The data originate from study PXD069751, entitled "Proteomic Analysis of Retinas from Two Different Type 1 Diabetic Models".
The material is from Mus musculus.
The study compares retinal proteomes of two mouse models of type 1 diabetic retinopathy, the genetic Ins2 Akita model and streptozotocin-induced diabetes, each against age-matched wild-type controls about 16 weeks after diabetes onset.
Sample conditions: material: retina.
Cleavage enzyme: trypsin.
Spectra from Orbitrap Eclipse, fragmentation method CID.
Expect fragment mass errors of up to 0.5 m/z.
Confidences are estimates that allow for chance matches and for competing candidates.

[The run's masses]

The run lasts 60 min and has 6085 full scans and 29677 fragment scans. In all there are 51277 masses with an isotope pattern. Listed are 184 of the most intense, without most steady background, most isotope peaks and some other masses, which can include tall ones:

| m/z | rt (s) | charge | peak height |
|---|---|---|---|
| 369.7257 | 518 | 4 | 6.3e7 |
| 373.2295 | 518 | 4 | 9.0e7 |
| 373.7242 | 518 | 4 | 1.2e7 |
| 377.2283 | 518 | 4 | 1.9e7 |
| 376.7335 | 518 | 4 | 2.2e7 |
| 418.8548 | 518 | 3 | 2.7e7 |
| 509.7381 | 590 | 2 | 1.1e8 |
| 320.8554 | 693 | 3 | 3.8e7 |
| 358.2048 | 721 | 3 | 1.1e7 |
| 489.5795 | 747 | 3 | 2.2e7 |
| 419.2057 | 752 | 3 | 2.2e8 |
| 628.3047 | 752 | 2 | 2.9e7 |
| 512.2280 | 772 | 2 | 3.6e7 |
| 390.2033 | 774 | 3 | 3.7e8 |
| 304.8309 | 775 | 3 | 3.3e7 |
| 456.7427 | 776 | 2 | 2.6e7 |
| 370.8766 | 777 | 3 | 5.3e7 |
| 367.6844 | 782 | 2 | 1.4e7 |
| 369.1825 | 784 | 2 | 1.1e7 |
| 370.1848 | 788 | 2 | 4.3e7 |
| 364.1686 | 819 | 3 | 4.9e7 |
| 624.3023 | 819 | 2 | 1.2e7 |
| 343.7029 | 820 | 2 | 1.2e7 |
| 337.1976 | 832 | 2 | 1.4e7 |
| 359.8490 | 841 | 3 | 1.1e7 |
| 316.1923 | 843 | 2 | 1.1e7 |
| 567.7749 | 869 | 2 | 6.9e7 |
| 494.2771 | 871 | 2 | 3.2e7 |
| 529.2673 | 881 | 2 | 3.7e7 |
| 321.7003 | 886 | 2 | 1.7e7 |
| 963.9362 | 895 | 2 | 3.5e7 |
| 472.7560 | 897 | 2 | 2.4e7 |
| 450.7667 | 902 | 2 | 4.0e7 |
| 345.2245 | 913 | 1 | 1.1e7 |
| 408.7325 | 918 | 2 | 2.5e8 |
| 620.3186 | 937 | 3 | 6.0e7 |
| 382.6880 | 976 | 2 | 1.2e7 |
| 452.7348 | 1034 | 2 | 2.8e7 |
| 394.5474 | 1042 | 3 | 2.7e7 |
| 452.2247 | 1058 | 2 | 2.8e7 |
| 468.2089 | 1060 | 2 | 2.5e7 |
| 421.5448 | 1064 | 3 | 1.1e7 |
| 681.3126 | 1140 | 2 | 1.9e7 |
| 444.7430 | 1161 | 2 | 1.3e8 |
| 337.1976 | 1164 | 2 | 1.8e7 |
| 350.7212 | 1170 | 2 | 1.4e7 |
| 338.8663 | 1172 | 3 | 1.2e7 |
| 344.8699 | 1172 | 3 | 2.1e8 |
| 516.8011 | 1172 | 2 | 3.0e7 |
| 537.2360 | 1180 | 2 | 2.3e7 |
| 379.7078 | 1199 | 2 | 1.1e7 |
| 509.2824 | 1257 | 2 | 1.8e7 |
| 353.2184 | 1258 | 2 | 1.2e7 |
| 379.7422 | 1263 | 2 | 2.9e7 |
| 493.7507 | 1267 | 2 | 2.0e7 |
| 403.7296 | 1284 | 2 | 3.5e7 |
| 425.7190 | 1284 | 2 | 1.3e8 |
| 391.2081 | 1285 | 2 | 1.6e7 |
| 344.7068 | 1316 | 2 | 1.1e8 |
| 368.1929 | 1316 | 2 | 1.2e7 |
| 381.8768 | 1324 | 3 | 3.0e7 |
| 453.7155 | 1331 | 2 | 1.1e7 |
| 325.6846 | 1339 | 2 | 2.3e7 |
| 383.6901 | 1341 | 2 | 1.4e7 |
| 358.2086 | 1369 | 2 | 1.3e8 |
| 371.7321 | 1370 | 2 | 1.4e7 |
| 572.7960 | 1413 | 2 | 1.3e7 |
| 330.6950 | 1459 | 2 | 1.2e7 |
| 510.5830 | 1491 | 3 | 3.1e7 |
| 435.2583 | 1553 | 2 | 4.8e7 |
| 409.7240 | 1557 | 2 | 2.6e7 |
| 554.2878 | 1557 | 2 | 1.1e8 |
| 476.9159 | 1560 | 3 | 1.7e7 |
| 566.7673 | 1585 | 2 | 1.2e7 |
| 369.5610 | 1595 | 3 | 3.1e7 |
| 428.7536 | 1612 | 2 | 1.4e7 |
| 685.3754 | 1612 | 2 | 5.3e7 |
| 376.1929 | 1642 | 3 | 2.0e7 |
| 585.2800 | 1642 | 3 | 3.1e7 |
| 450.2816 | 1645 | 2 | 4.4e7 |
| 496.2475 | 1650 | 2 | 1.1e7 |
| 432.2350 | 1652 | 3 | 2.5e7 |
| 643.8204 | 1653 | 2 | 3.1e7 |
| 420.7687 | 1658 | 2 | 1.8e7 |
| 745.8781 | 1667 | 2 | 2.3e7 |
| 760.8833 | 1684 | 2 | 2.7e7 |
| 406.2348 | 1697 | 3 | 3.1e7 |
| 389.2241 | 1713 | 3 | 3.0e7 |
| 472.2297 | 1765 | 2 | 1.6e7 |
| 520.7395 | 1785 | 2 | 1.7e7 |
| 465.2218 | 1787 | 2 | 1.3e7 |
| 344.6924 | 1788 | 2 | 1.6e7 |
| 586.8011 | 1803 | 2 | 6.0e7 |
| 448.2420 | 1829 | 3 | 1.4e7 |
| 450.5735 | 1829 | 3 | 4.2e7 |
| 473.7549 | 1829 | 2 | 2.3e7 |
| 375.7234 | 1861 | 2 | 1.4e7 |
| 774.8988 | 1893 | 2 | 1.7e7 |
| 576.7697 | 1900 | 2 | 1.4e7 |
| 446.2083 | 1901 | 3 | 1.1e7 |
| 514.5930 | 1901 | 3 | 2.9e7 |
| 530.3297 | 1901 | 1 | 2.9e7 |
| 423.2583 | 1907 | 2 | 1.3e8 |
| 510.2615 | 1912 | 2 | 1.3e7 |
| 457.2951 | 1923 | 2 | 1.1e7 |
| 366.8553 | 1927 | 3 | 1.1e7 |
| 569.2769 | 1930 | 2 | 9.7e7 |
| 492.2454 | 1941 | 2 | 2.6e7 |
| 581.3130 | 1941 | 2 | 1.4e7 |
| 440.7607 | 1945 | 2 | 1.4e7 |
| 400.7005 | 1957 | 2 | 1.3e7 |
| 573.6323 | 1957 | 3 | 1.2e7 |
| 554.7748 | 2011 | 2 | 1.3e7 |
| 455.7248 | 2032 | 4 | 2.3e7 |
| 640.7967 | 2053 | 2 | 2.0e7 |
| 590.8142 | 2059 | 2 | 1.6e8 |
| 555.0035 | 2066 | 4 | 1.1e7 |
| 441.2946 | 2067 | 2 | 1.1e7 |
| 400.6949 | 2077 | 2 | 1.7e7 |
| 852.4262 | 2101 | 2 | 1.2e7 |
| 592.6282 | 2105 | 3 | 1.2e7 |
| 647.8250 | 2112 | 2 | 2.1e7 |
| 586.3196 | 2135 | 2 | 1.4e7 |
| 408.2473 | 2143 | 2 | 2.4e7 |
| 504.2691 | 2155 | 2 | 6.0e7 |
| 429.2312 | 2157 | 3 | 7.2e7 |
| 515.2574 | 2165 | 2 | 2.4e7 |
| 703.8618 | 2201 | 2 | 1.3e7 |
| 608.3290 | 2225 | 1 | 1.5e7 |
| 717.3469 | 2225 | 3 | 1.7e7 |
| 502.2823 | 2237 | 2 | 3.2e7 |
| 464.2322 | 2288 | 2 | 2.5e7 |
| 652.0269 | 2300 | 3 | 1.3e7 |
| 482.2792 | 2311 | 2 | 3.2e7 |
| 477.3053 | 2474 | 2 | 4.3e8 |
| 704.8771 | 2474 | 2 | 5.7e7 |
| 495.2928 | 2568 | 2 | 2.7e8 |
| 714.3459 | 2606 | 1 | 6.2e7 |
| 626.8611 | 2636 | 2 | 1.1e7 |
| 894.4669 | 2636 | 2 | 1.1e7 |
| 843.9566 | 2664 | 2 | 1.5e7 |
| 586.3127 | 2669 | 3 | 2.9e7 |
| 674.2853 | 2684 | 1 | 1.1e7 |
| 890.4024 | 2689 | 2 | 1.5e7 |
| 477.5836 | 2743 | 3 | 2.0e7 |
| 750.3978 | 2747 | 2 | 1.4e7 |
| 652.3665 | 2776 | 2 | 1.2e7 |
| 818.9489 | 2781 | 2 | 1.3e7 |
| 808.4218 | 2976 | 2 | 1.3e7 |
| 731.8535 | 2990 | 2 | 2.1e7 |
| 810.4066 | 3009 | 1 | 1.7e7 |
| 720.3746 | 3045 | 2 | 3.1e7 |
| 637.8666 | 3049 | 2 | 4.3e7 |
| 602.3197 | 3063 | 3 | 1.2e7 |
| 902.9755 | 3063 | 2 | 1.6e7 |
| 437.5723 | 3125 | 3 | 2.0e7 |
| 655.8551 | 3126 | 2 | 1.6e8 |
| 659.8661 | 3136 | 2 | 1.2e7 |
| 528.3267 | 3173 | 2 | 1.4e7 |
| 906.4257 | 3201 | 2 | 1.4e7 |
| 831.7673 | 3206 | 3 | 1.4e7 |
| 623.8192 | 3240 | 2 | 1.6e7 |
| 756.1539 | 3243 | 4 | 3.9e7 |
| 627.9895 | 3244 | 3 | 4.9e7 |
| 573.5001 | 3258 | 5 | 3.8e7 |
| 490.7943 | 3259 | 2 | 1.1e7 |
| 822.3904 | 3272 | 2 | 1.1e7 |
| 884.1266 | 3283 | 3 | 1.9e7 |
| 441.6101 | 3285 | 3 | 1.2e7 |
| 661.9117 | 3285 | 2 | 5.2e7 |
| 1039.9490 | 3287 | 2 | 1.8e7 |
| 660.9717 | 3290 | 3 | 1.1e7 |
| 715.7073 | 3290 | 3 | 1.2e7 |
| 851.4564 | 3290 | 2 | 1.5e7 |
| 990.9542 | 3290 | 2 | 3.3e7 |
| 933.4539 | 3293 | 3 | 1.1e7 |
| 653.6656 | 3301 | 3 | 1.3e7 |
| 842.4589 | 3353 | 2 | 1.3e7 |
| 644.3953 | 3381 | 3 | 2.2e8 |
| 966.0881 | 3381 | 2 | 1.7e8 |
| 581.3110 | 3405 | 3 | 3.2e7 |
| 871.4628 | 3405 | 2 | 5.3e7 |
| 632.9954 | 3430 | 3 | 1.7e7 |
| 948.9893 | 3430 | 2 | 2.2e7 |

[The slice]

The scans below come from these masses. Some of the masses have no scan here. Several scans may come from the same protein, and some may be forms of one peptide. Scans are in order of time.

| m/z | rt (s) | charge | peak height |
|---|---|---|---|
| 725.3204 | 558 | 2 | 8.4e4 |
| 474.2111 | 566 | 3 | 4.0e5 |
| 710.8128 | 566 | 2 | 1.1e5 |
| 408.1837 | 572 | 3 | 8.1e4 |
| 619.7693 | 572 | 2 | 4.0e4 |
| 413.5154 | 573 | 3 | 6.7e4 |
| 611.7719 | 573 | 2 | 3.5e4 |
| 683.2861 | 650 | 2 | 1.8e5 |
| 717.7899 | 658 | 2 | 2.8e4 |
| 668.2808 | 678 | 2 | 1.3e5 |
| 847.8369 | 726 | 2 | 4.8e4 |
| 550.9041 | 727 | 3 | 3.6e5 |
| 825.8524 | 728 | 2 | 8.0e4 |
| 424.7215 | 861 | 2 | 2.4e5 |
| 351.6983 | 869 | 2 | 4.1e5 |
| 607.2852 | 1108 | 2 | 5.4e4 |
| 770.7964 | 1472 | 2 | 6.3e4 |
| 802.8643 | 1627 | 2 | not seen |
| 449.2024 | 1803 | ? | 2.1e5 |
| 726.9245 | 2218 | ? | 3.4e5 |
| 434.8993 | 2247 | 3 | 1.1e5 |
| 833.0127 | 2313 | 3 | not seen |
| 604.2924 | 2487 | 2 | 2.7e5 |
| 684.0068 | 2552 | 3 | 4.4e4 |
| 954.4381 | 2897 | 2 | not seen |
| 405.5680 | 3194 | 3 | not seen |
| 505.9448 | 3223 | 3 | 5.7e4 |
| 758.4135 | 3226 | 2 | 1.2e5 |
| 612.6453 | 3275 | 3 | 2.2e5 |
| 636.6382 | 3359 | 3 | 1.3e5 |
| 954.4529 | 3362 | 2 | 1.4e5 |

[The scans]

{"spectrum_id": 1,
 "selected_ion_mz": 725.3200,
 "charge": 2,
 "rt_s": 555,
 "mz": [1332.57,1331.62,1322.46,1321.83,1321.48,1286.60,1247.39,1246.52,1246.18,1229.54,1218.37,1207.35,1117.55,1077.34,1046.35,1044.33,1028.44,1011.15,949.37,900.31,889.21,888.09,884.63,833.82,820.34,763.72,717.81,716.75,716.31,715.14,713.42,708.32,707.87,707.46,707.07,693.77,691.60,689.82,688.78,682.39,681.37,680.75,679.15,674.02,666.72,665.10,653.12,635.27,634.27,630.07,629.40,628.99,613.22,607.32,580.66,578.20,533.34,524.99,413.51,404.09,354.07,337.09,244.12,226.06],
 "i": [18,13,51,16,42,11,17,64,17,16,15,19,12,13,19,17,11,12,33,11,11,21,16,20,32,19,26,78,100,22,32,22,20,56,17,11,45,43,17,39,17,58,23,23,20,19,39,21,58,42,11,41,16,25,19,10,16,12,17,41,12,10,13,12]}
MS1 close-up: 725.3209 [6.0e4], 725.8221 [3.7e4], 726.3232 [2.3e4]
Annotation: 404.09 -> y4, 533.34 -> y5 +E, 634.27 -> y6 +T, 820.34 -> y8 +GE, 949.37 -> y9 +E, 1077.34 -> y10 +Q, 1321.48 -> y12 +DE, 244.12 -> b2 +KD, 1046.35 -> b9, 1117.55 -> b10 +A, 1246.52 -> b11 +E, 226.06 -> b2-18, 613.22 -> b5-17, 900.31 -> b8-17, 1028.44 -> b9-18, 1229.54 -> b11-17, 716.31 -> precursor-18^2, 635.27 -> y6+i, 1247.39 -> b11+i
Candidate peptides:
1) KDEQEGETEAEGK | 99%
Protein: Sodium/potassium/calcium exchanger 1 (Slc24a1, Q91WD8)

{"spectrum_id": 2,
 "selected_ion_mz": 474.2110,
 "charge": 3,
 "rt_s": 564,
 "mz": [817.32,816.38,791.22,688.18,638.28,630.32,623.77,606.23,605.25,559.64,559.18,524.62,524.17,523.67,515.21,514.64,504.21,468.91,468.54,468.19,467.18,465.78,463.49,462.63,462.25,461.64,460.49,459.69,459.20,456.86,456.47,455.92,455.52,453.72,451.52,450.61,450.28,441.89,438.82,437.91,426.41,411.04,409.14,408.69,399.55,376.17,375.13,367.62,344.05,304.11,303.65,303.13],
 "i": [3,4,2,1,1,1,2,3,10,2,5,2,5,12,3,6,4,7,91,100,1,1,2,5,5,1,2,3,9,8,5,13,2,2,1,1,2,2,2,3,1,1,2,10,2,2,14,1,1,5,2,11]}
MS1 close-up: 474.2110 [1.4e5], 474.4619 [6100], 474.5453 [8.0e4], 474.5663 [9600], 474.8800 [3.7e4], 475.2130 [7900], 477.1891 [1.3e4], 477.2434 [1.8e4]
Annotation: 375.13 -> y3 +AER, 504.21 -> y4 +E, 605.25 -> y5 +T, 303.13 -> y5^2, 816.38 -> b7, 408.69 -> b7^2, 459.20 -> b8^2 +T, 523.67 -> b9^2 +E, 559.18 -> b10^2 +A, 514.64 -> b9-18^2, 468.19 -> precursor-18^3, 376.17 -> y3+i, 606.23 -> y5+i, 817.32 -> b7+i
Candidate peptides:
1) KDEQEGETEAER | 99%
Protein: Sodium/potassium/calcium exchanger 1 (Slc24a1, Q91WD8)

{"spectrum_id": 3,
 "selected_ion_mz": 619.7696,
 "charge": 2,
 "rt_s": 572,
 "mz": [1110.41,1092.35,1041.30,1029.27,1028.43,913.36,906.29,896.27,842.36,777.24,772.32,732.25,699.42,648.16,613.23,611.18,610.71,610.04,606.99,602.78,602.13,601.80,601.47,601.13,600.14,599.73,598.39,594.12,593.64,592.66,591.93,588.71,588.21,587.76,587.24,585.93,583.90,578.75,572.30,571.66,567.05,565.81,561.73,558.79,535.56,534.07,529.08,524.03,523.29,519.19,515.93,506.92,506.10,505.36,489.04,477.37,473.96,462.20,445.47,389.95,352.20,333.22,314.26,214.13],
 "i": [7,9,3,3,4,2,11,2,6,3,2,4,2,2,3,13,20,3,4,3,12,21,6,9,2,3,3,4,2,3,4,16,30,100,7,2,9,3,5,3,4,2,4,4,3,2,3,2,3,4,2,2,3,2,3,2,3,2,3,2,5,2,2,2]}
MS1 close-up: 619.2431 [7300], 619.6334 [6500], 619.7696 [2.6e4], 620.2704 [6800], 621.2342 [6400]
Annotation: 333.22 -> y3 +GEK, 896.27 -> y8, 214.13 -> b2 +RG, 777.24 -> b7, 906.29 -> b8 +E, 1092.35 -> b10 +GE, 732.25 -> y7-17, 610.71 -> precursor-18^2
Candidate peptides:
1) RGEM[Oxidation]TGEEGEK | 90%
Protein: Sodium/potassium/calcium exchanger 1 (Slc24a1, Q91WD8)

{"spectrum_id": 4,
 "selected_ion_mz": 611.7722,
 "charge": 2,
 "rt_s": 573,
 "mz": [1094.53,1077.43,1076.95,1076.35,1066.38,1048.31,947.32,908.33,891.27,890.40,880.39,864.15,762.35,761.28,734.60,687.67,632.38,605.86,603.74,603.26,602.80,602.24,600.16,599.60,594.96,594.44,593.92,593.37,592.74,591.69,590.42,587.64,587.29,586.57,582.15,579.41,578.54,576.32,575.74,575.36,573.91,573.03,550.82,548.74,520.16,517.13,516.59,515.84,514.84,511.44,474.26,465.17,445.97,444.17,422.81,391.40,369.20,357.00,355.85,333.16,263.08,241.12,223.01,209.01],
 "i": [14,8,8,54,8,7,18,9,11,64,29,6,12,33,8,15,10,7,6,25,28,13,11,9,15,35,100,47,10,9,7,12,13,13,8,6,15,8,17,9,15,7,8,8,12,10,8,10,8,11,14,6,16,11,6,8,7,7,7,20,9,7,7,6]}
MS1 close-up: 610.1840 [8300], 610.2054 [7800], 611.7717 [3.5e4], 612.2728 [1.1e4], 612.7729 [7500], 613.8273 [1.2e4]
Against scan 3, this peptide measures about 15.99 Da lighter. Recurring here: scan 3's y3. Shifted by that mass: scan 3's b7 to 761.28, b8 to 890.40, b10 to 1076.35, y8 to 880.39.
Annotation: 333.16 -> y3 +GEK, 880.39 -> y8, 1066.38 -> y10 +GE, 474.26 -> b4, 575.36 -> b5 +T, 632.38 -> b6 +G, 761.28 -> b7 +E, 890.40 -> b8 +E, 947.32 -> b9 +G, 1076.35 -> b10 +E, 444.17 -> y4-18, 602.80 -> precursor-18^2, 762.35 -> b7+i, 891.27 -> b8+i
Candidate peptides:
1) RGEMTGEEGEK | 99%
Protein: Sodium/potassium/calcium exchanger 1 (Slc24a1, Q91WD8)

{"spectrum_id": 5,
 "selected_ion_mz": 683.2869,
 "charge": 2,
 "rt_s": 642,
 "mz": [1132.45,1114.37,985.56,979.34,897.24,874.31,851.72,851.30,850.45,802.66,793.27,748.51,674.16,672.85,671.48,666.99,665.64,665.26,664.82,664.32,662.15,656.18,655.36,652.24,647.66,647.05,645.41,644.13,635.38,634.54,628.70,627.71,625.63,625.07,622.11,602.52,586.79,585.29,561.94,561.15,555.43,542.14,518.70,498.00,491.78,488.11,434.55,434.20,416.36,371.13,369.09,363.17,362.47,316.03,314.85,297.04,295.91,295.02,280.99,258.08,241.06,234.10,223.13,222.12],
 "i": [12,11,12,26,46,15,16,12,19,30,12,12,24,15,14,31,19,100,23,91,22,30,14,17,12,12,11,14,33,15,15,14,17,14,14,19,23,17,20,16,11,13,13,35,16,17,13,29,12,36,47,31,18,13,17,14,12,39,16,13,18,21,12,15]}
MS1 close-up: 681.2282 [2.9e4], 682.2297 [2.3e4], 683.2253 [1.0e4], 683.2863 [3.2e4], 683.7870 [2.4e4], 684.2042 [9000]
Annotation: 234.10 -> y2 +SK, 363.17 -> y3 +E, 434.20 -> y4 +A, 664.32 -> y6 +TE, 793.27 -> y7 +E, 850.45 -> y8 +G, 979.34 -> y9 +E, 1132.45 -> b10, 241.06 -> b2-18, 369.09 -> b3-18, 1114.37 -> b10-18, 488.11 -> a4, 851.30 -> y8+i
Candidate peptides:
1) EEQEGETEAESK | 99%
Protein: Sodium/potassium/calcium exchanger 1 (Slc24a1, Q91WD8)

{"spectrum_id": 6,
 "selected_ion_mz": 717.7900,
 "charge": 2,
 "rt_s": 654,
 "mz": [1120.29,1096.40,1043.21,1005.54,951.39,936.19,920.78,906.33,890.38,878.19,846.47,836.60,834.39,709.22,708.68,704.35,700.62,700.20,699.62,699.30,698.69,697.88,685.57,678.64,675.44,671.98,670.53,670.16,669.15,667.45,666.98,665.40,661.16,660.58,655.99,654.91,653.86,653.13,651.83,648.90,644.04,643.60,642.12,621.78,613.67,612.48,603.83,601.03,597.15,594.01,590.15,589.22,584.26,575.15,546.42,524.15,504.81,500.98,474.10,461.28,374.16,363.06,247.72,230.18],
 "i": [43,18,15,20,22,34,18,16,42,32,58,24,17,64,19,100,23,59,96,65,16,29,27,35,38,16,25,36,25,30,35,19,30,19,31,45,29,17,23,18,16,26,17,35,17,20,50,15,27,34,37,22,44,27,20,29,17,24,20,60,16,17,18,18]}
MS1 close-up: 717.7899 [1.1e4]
Annotation: 374.16 -> y4, 461.28 -> y5 +S, 589.22 -> y6 +Q, 704.35 -> y7 +D, 890.38 -> y9 +GE, 1005.54 -> y10 +D, 1120.29 -> y11 +D, 653.86 -> y13^2 +GE, 584.26 -> b7-18, 708.68 -> precursor-18^2
Candidate peptides:
1) AGGEDDGEDQSAGAR | 99%
Protein: Zinc finger protein 787 (Znf787, Q8BIF9)

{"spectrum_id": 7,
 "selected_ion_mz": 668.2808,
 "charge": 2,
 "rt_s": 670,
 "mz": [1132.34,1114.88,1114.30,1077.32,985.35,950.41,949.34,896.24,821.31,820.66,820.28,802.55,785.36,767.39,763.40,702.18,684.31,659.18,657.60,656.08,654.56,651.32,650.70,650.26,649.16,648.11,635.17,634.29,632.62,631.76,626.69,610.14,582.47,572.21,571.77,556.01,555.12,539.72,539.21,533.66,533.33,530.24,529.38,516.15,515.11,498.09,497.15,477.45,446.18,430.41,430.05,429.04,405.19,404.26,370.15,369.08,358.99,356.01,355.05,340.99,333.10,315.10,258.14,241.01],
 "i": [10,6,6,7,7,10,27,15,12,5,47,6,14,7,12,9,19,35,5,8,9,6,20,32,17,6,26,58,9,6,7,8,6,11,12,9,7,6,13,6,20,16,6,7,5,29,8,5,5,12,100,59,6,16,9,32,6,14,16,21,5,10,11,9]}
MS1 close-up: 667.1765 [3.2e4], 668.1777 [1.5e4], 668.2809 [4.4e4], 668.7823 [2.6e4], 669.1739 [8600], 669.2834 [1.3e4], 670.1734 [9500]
Annotation: 333.10 -> y3 +EGK, 404.26 -> y4 +A, 533.33 -> y5 +E, 634.29 -> y6 +T, 763.40 -> y7 +E, 820.28 -> y8 +G, 949.34 -> y9 +E, 539.21 -> y10^2 +Q, 702.18 -> b6, 1132.34 -> b10, 315.10 -> y3-18, 241.01 -> b2-18, 369.08 -> b3-18, 555.12 -> b5-18, 684.31 -> b6-18, 785.36 -> b7-18, 985.35 -> b9-18, 659.18 -> precursor-18^2, 405.19 -> y4+i, 635.17 -> y6+i, 950.41 -> y9+i
Candidate peptides:
1) EEQEGETEAEGK | 99%
Protein: Sodium/potassium/calcium exchanger 1 (Slc24a1, Q91WD8)

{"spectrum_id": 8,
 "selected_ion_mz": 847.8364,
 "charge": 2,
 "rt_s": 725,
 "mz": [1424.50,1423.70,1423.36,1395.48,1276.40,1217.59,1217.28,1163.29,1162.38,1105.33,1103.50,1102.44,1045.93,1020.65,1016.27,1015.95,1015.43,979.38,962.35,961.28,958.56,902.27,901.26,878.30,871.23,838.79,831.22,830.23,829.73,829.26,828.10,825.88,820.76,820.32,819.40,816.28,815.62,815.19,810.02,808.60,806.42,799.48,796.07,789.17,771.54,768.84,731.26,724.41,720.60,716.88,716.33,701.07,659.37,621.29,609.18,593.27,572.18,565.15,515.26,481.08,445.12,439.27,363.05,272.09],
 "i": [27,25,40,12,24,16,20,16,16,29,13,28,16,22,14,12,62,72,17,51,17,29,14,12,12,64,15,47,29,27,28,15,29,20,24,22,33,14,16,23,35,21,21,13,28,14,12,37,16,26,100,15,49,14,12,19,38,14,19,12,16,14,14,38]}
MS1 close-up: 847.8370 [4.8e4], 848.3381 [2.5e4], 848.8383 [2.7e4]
Annotation: 272.09 -> y2 +PR, 515.26 -> y5 +GGE, 572.18 -> y6 +G, 659.37 -> y7 +S, 716.33 -> y8 +G, 901.26 -> y10 +GQ, 958.56 -> y11 +G, 1015.43 -> y12 +G, 1102.44 -> y13 +S, 1217.28 -> y14 +D, 609.18 -> y14^2, 724.41 -> y16^2 +TE, 593.27 -> b6, 979.38 -> b11, 1423.36 -> b17, 961.28 -> b11-18, 1105.33 -> b13-18, 1162.38 -> b14-18, 1163.29 -> b14-17, 1276.40 -> b16-18, 565.15 -> a6, 838.79 -> precursor-18^2, 962.35 -> b11-18+i, 1103.50 -> y13+i
Candidate peptides:
1) SGCTEDSGGGQGSGGGEPR | 99%
Protein: IMP dehydrogenase (Impdh1, F6XXH9)

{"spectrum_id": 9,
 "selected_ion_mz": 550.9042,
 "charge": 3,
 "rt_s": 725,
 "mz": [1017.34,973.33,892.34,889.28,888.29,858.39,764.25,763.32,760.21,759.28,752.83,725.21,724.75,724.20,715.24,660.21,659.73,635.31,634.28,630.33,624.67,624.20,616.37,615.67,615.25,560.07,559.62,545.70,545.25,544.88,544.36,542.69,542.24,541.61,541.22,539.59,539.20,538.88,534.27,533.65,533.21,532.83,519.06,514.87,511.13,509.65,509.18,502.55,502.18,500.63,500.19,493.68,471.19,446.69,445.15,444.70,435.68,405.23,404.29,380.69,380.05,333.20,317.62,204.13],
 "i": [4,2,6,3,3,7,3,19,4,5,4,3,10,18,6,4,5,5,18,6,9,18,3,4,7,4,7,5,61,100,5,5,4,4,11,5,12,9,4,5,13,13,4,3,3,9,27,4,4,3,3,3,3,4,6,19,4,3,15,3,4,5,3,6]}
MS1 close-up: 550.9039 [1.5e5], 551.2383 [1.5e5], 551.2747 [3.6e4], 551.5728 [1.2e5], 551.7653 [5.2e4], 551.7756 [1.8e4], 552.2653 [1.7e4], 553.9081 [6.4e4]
Annotation: 204.13 -> y2 +GK, 333.20 -> y3 +E, 404.29 -> y4 +A, 533.21 -> y5 +E, 634.28 -> y6 +T, 763.32 -> y7 +E, 892.34 -> y8 +E, 446.69 -> y8^2, 502.18 -> b4, 630.33 -> b5 +Q, 759.28 -> b6 +E, 888.29 -> b7 +E, 444.70 -> b7^2, 1017.34 -> b8 +E, 509.18 -> b8^2, 624.20 -> b10^2 +TE, 659.73 -> b11^2 +A, 724.20 -> b12^2 +E, 544.88 -> precursor-18^3, 405.23 -> y4+i, 635.31 -> y6+i, 764.25 -> y7+i
Candidate peptides:
1) KEDEQEEETEAEGK | 99%
Protein: Sodium/potassium/calcium exchanger 1 (Slc24a1, Q91WD8)

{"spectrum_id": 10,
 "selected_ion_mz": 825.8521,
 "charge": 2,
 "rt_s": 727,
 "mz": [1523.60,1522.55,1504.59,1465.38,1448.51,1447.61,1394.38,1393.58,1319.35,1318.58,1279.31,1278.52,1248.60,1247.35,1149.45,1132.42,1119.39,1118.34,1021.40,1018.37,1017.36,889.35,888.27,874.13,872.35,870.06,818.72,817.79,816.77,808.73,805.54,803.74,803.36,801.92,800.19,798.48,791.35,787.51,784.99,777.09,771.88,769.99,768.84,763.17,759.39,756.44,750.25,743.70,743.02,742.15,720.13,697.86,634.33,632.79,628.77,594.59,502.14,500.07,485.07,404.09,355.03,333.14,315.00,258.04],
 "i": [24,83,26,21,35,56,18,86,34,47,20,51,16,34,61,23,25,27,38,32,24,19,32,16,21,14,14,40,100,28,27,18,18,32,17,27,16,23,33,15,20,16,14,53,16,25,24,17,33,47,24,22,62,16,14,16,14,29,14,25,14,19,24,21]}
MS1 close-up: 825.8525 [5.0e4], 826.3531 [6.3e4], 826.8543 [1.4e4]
The same neutral mass as scan 9, at another charge and at about the same time. Recurring here: that scan's b4, b6, b7, b8, y3, y4, y6 and y7.
Annotation: 333.14 -> y3 +EGK, 404.09 -> y4 +A, 634.33 -> y6 +TE, 763.17 -> y7 +E, 1021.40 -> y9 +EE, 1149.45 -> y10 +Q, 1278.52 -> y11 +E, 1393.58 -> y12 +D, 1522.55 -> y13 +E, 258.04 -> b2 +KE, 502.14 -> b4 +DE, 759.39 -> b6 +QE, 888.27 -> b7 +E, 1017.36 -> b8 +E, 1118.34 -> b9 +T, 1247.35 -> b10 +E, 1318.58 -> b11 +A, 1447.61 -> b12 +E, 1504.59 -> b13 +G, 1132.42 -> y10-17, 355.03 -> b3-18, 485.07 -> b4-17, 742.15 -> b6-17, 816.77 -> precursor-18^2, 889.35 -> b7+i, 1448.51 -> b12+i, 1523.60 -> y13+i
Candidate peptides:
1) KEDEQEEETEAEGK | 99%
Protein: Sodium/potassium/calcium exchanger 1 (Slc24a1, Q91WD8)

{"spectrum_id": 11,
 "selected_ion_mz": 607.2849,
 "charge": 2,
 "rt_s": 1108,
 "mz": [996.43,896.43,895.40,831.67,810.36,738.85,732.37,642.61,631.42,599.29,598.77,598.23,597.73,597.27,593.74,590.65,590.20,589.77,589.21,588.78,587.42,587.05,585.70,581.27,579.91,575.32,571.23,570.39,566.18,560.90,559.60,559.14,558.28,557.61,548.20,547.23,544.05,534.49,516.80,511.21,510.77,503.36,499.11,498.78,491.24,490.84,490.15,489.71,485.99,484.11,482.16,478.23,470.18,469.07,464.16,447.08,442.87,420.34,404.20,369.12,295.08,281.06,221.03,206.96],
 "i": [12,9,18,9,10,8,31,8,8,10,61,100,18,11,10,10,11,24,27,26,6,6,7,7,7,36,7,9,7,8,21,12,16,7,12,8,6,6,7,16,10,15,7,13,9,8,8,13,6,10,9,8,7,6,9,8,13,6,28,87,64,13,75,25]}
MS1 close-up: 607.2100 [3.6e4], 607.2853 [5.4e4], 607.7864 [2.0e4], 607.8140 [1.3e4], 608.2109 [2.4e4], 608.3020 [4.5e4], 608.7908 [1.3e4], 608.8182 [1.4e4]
Annotation: 404.20 -> y3 +QTR, 503.36 -> y4 +V, 631.42 -> y5 +Q, 732.37 -> y6 +T, 895.40 -> y7 +Y, 996.43 -> y8 +T, 498.78 -> y8^2, 482.16 -> b4, 810.36 -> b7 +TQV, 464.16 -> b4-18, 566.18 -> b5-17, 598.23 -> precursor-18^2, 896.43 -> y7+i
Candidate peptides:
1) NCTYTQVQTR | 99%
Protein: Transcription elongation factor A protein 1 (Tcea1, P10711) (or a close relative)

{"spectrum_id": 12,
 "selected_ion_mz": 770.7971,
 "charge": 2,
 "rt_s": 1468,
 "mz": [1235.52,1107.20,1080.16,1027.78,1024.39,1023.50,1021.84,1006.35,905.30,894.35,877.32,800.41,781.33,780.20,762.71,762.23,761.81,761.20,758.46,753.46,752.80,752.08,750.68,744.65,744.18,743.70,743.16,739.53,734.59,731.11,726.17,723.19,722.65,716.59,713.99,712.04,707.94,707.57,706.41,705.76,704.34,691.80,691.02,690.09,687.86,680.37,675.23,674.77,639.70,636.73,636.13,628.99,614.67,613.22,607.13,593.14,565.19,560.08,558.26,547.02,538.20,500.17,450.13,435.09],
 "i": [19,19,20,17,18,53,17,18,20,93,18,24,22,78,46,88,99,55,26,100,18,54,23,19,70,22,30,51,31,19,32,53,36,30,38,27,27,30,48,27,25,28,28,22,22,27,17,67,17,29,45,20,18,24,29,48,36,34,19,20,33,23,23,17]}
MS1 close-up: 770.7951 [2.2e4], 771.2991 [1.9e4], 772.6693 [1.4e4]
Annotation: 636.13 -> y5, 723.19 -> y6 +S, 780.20 -> y7 +G, 894.35 -> y8 +N, 1023.50 -> y9 +E, 691.80 -> y12^2 +ETE, 761.20 -> b7, 905.30 -> b9 +GS, 1107.20 -> b11 +DS, 500.17 -> b5-18, 743.16 -> b7-18, 877.32 -> a9 or y8-17, 761.81 -> precursor-18^2, 781.33 -> y7+i, 1024.39 -> y9+i
Candidate peptides:
1) ASETEENGSDSFMH | 99%
Protein: Dynamin-1 (Dnm1, P39053)

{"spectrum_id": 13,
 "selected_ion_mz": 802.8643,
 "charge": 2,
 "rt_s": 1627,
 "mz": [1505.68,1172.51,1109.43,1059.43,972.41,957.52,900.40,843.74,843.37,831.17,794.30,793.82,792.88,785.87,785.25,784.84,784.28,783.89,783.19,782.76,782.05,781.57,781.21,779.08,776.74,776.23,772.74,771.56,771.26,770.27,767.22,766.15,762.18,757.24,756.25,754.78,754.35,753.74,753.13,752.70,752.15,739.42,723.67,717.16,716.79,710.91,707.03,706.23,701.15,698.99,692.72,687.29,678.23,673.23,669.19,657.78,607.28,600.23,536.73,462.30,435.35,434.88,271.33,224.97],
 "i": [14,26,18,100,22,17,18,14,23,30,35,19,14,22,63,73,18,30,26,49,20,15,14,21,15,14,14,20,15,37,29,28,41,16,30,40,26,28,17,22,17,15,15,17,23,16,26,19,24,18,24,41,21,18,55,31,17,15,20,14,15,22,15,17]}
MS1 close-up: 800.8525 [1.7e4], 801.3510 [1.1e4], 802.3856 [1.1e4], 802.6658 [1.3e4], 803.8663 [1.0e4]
Annotation: 669.19 -> y7, 756.25 -> y8 +S, 843.37 -> y9 +S, 972.41 -> y10 +E, 1059.43 -> y11 +S, 1172.51 -> y12 +L, 687.29 -> y14^2 +TV, 762.18 -> b7, 224.97 -> y2-18, 794.30 -> precursor-18^2, 757.24 -> y8+i
Candidate peptides:
1) MTTVLSESSGPSNASH | 85%
Protein: Phospholipid transfer protein C2CD2L (C2cd2l, Q80X80)

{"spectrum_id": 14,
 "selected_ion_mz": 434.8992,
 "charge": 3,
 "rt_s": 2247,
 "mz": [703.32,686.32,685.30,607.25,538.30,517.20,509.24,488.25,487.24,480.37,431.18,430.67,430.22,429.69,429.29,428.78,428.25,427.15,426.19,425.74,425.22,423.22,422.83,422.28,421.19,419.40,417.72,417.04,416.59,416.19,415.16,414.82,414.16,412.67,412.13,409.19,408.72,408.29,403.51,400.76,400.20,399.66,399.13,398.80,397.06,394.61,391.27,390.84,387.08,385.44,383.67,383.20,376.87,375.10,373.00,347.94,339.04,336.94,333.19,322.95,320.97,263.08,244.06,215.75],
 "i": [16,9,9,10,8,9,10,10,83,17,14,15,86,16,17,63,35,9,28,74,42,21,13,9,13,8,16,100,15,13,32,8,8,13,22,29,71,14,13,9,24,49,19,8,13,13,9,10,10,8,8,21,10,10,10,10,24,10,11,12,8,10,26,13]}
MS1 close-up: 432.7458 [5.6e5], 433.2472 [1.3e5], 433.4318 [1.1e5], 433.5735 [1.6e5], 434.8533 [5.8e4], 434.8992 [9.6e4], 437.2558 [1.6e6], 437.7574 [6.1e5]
Annotation: 333.19 -> y3 +ASR, 430.22 -> y4 +P, 487.24 -> y5 +G, 703.32 -> b7, 408.72 -> b8^2 +I, 399.66 -> b8-18^2, 428.25 -> b9-18^2, 488.25 -> y5+i
Candidate peptides:
1) NTGIICTIGPASR | 35%
Protein: Pyruvate kinase PKM (Pkm, P52480), if the peptide is right

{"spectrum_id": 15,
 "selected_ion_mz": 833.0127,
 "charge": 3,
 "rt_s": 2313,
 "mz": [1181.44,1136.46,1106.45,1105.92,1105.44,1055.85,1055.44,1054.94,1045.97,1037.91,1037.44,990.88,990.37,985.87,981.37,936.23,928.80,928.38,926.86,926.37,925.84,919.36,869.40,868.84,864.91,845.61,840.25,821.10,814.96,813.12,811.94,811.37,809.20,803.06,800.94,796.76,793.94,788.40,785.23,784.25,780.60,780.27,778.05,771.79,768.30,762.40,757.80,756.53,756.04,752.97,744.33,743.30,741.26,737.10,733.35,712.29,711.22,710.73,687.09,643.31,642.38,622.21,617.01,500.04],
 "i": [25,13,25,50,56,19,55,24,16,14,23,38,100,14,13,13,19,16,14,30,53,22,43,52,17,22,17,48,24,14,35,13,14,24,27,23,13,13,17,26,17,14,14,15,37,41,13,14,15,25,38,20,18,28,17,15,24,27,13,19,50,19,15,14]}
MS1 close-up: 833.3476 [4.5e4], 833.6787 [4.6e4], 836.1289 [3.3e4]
Annotation: 642.38 -> y5, 868.84 -> y15^2, 925.84 -> y16^2 +N, 990.37 -> y17^2 +E, 1054.94 -> y18^2 +E, 1105.44 -> y19^2 +T, 928.38 -> b17^2, 743.30 -> b7-18, 643.31 -> y5+i
Candidate peptides:
1) ASETEENGSDSFMHSMDPQLER | 90%
Protein: Dynamin-1 (Dnm1, P39053)

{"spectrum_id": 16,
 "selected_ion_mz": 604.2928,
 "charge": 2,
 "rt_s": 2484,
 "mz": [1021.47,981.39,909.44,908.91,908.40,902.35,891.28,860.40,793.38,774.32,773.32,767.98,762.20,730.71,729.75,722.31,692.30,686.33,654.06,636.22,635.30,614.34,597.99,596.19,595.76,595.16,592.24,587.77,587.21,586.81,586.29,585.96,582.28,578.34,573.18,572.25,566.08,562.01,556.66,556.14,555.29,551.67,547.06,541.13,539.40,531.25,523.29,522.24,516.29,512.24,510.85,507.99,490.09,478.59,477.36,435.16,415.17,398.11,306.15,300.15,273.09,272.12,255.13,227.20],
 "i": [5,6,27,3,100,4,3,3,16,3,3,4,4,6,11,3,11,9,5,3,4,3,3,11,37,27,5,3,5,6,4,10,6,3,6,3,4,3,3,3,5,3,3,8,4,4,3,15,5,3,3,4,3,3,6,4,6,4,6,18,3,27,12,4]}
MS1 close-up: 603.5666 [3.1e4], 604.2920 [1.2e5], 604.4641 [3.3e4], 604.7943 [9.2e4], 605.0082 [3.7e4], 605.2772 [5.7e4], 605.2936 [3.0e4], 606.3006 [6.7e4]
Annotation: 306.15 -> y2 +MR, 435.16 -> y3 +E, 522.24 -> y4 +S, 635.30 -> y5 +L, 692.30 -> y6 +G, 793.38 -> y7 +T, 908.40 -> y8 +D, 1021.47 -> y9 +I, 300.15 -> b2 +WI, 415.17 -> b3 +D, 516.29 -> b4 +T, 573.18 -> b5 +G, 686.33 -> b6 +L, 773.32 -> b7 +S, 902.35 -> b8 +E, 555.29 -> b5-18, 272.12 -> a2, 595.76 -> precursor-18^2, 523.29 -> y4+i
Candidate peptides:
1) WIDTGLSEMR | 99%
Protein: Alpha-crystallin B chain (Cryab, P23927)

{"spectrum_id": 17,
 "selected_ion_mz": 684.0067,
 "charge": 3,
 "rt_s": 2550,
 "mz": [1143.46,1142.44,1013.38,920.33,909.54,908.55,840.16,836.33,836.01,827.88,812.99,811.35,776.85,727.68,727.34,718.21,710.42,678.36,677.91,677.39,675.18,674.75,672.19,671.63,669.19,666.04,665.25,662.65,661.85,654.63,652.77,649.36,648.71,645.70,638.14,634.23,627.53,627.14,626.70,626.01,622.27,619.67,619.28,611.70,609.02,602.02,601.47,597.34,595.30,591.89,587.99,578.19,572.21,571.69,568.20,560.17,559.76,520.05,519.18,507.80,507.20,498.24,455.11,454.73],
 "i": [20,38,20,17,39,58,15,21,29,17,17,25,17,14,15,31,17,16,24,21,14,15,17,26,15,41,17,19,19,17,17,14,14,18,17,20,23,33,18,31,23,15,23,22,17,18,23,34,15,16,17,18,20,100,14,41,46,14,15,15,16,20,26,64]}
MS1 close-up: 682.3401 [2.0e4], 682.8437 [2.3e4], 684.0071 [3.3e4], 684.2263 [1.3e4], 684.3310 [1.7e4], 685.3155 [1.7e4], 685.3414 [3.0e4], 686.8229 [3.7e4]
Annotation: 498.24 -> y5, 597.34 -> y6 +V, 710.42 -> y7 +I, 811.35 -> y8 +T, 908.55 -> y9 +P, 454.73 -> y9^2, 519.18 -> y10^2 +E, 1013.38 -> b9, 507.20 -> b9^2, 1142.44 -> b10 +E, 571.69 -> b10^2, 776.85 -> b14^2, 619.28 -> b6-18, 909.54 -> y9+i, 1143.46 -> b10+i
Candidate peptides:
1) VMDHPGNYVEPTIVTGLAH | 90%
Protein: Alpha-aminoadipic semialdehyde dehydrogenase (Aldh7a1, Q9DBF1)

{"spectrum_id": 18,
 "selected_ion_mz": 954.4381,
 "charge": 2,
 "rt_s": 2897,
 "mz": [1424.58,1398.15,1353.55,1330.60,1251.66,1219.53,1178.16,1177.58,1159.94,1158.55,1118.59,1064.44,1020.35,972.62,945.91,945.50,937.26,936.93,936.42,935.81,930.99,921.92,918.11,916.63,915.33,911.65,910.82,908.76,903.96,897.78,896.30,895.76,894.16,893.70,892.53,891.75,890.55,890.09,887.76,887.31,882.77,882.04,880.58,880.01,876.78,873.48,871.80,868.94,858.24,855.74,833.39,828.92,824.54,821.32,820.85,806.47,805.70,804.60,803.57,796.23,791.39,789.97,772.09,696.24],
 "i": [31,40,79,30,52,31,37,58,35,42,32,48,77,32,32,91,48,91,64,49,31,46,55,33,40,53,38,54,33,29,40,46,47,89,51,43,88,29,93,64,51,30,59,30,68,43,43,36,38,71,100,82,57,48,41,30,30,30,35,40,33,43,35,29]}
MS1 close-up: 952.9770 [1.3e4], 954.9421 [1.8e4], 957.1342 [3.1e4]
Annotation: 892.53 -> y7, 1020.35 -> y8 +Q, 1353.55 -> y11 +CET, 1424.58 -> y12 +A, 890.55 -> y15^2 +LEL, 945.50 -> precursor-18^2
Candidate peptides:
1) QLELACETQEEVDSWK | 55%
Protein: Dynamin-1 (Dnm1, P39053), if the peptide is right

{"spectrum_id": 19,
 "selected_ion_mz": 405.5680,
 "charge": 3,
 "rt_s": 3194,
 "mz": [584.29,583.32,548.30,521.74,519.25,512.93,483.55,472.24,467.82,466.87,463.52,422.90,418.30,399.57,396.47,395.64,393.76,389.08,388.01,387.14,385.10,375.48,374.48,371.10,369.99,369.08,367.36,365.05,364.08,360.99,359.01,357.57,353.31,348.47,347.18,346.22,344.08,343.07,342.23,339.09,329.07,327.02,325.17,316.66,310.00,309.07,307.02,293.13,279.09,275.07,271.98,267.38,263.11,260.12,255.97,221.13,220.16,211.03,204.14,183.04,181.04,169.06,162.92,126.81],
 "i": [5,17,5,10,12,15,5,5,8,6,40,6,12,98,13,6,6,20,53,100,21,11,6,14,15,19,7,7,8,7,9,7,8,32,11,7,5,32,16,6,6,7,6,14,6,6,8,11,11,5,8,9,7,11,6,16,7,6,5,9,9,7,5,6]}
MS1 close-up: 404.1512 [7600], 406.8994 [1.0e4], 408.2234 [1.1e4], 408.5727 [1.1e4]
Annotation: 418.30 -> y3 +GWR, 519.25 -> y4 +T, 260.12 -> y4^2, 316.66 -> y5^2 +L, 422.90 -> y7^2 +IV, 521.74 -> y9^2 +VV, 271.98 -> b3 +GDV, 583.32 -> b6 +VIV, 348.47 -> b7^2 +L, 343.07 -> y2-18, 584.29 -> b6+i
Candidate peptides:
1) GDVVIVLTGWR | 98%
Protein: Pyruvate kinase PKM (Pkm, P52480)

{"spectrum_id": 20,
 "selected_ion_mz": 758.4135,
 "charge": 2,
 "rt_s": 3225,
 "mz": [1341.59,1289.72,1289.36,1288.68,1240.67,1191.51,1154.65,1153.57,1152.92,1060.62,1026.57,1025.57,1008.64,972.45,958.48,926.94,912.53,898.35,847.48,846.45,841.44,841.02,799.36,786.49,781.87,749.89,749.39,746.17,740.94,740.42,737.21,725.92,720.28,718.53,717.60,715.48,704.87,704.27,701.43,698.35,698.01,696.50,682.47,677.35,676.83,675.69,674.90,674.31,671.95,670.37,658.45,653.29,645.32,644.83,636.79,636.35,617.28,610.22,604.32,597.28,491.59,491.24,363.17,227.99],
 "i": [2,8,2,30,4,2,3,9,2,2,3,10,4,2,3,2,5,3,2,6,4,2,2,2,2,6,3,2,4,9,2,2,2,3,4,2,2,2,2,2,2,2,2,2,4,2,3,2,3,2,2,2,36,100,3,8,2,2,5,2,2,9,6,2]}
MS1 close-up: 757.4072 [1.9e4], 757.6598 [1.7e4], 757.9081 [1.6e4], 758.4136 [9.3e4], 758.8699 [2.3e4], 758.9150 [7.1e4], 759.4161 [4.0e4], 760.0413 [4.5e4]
Annotation: 363.17 -> y3 +STR, 491.24 -> y4 +Q, 604.32 -> y5 +L, 846.45 -> y7 +EL, 1288.68 -> y11, 644.83 -> y11^2, 670.37 -> b6, 799.36 -> b7 +E, 912.53 -> b8 +L, 1025.57 -> b9 +L, 1153.57 -> b10 +Q, 1240.67 -> b11 +S, 653.29 -> b6-17, 1008.64 -> b9-17, 749.39 -> precursor-18^2, 847.48 -> y7+i, 1026.57 -> b9+i, 1154.65 -> b10+i
Candidate peptides:
1) NIPMTLELLQSTR | 99%
Protein: Transcription elongation factor A protein 1 (Tcea1, P10711)

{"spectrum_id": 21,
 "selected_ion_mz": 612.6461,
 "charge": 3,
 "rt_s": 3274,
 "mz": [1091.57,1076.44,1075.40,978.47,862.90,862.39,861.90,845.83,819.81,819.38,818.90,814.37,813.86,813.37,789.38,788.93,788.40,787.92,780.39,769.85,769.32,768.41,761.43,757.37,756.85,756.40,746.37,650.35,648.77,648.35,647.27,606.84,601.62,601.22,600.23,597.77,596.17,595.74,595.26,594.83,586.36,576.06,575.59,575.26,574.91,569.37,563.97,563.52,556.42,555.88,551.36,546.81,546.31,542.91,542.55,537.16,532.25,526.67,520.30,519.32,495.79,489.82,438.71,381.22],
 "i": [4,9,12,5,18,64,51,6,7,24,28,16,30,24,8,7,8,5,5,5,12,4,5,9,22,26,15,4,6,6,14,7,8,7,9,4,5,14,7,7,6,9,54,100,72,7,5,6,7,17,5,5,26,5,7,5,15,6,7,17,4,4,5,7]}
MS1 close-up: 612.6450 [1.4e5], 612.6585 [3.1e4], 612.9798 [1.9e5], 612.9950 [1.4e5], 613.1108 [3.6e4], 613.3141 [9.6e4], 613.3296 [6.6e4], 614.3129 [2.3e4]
Annotation: 519.32 -> y4, 761.43 -> y6 +IE, 818.90 -> y14^2, 1075.40 -> b10, 594.83 -> b11^2 +I, 756.40 -> b7-17, 532.25 -> b5 or y9^2, 520.30 -> y4+i, 1076.44 -> b10+i
Candidate peptides:
1) EALM[Oxidation]AQISTNIEQLMK | 90%
Protein: IQ calmodulin-binding motif-containing protein 1 (Iqcb1, Q8BP00)

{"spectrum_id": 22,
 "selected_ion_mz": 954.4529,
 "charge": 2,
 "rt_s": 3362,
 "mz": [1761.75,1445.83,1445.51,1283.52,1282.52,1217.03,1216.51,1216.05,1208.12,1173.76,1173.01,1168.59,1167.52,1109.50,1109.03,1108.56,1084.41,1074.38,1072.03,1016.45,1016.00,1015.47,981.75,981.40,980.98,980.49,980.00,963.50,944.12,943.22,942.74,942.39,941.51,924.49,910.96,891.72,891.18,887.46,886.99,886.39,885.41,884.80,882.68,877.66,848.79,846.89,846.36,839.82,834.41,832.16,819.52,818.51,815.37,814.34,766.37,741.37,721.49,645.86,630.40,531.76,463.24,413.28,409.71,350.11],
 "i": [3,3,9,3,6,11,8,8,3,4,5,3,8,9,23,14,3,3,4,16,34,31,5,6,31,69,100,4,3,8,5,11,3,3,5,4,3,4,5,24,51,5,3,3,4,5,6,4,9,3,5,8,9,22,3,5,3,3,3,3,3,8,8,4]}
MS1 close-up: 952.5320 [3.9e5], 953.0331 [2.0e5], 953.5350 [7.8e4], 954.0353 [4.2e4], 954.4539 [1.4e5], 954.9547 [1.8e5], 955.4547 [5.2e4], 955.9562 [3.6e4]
Annotation: 630.40 -> y6, 834.41 -> y8 +GF, 963.50 -> y9 +E, 1167.52 -> y11 +GF, 1282.52 -> y12 +D, 350.11 -> b3 +MFA, 463.24 -> b4 +I, 741.37 -> b6 +YD, 1074.38 -> b9 +GFE, 1761.75 -> b16, 1445.51 -> y13 or b13-18, 1168.59 -> y11+i, 1283.52 -> y12+i
Candidate peptides:
1) MFAIYDGFEGFANGQIK | 90%
Protein: ATP-dependent 6-phosphofructokinase, platelet type (Pfkp, Q9WUA3)

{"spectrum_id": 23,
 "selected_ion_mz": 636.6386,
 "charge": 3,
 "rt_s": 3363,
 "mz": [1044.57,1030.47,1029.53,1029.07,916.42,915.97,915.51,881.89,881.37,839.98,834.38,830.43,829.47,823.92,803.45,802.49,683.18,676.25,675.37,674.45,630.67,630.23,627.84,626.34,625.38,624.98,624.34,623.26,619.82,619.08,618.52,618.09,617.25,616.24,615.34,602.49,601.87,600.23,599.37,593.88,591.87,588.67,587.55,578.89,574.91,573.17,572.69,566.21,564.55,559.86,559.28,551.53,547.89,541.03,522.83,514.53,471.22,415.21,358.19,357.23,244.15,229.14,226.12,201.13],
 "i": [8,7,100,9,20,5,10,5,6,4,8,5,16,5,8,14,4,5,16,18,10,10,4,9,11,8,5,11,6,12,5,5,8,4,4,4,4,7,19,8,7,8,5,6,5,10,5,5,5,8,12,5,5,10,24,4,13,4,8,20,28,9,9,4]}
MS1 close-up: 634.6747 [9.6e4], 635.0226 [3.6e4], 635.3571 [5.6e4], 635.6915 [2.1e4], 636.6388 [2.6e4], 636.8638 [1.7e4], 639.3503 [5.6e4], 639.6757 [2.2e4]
Annotation: 559.28 -> y5, 630.23 -> y6 +A, 834.38 -> y8 +GF, 566.21 -> b10^2, 881.37 -> b16^2
Candidate peptides:
1) MFAIYDGFEGFANGQIK | 90%
Protein: ATP-dependent 6-phosphofructokinase, platelet type (Pfkp, Q9WUA3)

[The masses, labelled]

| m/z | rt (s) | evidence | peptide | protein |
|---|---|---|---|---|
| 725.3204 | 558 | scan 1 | KDEQEGETEAEGK | Slc24a1 |
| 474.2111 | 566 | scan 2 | KDEQEGETEAER | Slc24a1 |
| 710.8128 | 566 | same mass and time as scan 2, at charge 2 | KDEQEGETEAER | Slc24a1 |
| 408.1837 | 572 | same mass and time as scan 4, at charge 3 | RGEMTGEEGEK | Slc24a1 |
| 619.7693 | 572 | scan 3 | RGEM[Oxidation]TGEEGEK | Slc24a1 |
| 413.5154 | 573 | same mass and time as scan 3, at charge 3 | RGEM[Oxidation]TGEEGEK | Slc24a1 |
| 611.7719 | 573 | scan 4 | RGEMTGEEGEK | Slc24a1 |
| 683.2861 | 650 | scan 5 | EEQEGETEAESK | Slc24a1 |
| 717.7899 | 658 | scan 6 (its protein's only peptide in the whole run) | AGGEDDGEDQSAGAR | Znf787 (rests on one peptide) |
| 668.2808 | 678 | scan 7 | EEQEGETEAEGK | Slc24a1 |
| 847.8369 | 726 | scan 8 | SGCTEDSGGGQGSGGGEPR | Impdh1 |
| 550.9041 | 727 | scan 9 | KEDEQEEETEAEGK | Slc24a1 |
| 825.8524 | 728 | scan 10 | KEDEQEEETEAEGK | Slc24a1 |
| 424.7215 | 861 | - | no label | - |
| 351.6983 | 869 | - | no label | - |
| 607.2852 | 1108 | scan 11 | NCTYTQVQTR | Tcea1 (or a close relative) |
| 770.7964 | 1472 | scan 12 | ASETEENGSDSFMH | Dnm1 |
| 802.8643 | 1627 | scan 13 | MTTVLSESSGPSNASH | C2cd2l |
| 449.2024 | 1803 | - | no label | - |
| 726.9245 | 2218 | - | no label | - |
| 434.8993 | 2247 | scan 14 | NTGIICTIGPASR (only a guess) | Pkm, if the peptide is right |
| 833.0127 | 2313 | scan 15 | ASETEENGSDSFMHSMDPQLER | Dnm1 |
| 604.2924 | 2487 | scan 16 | WIDTGLSEMR | Cryab |
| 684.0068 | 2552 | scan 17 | VMDHPGNYVEPTIVTGLAH | Aldh7a1 |
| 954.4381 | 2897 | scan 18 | QLELACETQEEVDSWK (uncertain) | Dnm1, if the peptide is right |
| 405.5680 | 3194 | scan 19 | GDVVIVLTGWR | Pkm |
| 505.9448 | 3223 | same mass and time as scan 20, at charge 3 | NIPMTLELLQSTR | Tcea1 |
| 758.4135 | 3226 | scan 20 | NIPMTLELLQSTR | Tcea1 |
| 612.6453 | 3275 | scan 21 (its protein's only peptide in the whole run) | EALM[Oxidation]AQISTNIEQLMK | Iqcb1 (rests on one peptide) |
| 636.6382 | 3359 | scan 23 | MFAIYDGFEGFANGQIK | Pfkp |
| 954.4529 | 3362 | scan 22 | MFAIYDGFEGFANGQIK | Pfkp |

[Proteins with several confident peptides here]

- Scans 1, 2, 3, 4, 5, 7, 9 and 10: 6 peptides of Sodium/potassium/calcium exchanger 1 (Slc24a1, Q91WD8). These scans cover residues 719-729, 737-762, 787-811 and 825-836 of its 1130 residues.
- Scans 11 and 20: 2 peptides of Transcription elongation factor A protein 1 (Tcea1, P10711). These scans cover residues 33-45 and 270-279 of its 301 residues. 1 of the peptides could also come from a close relative.
- Scans 12 and 15: 2 peptides of Dynamin-1 (Dnm1, P39053). These scans cover residues 636-657 of its 867 residues. Scan 18 may belong here too.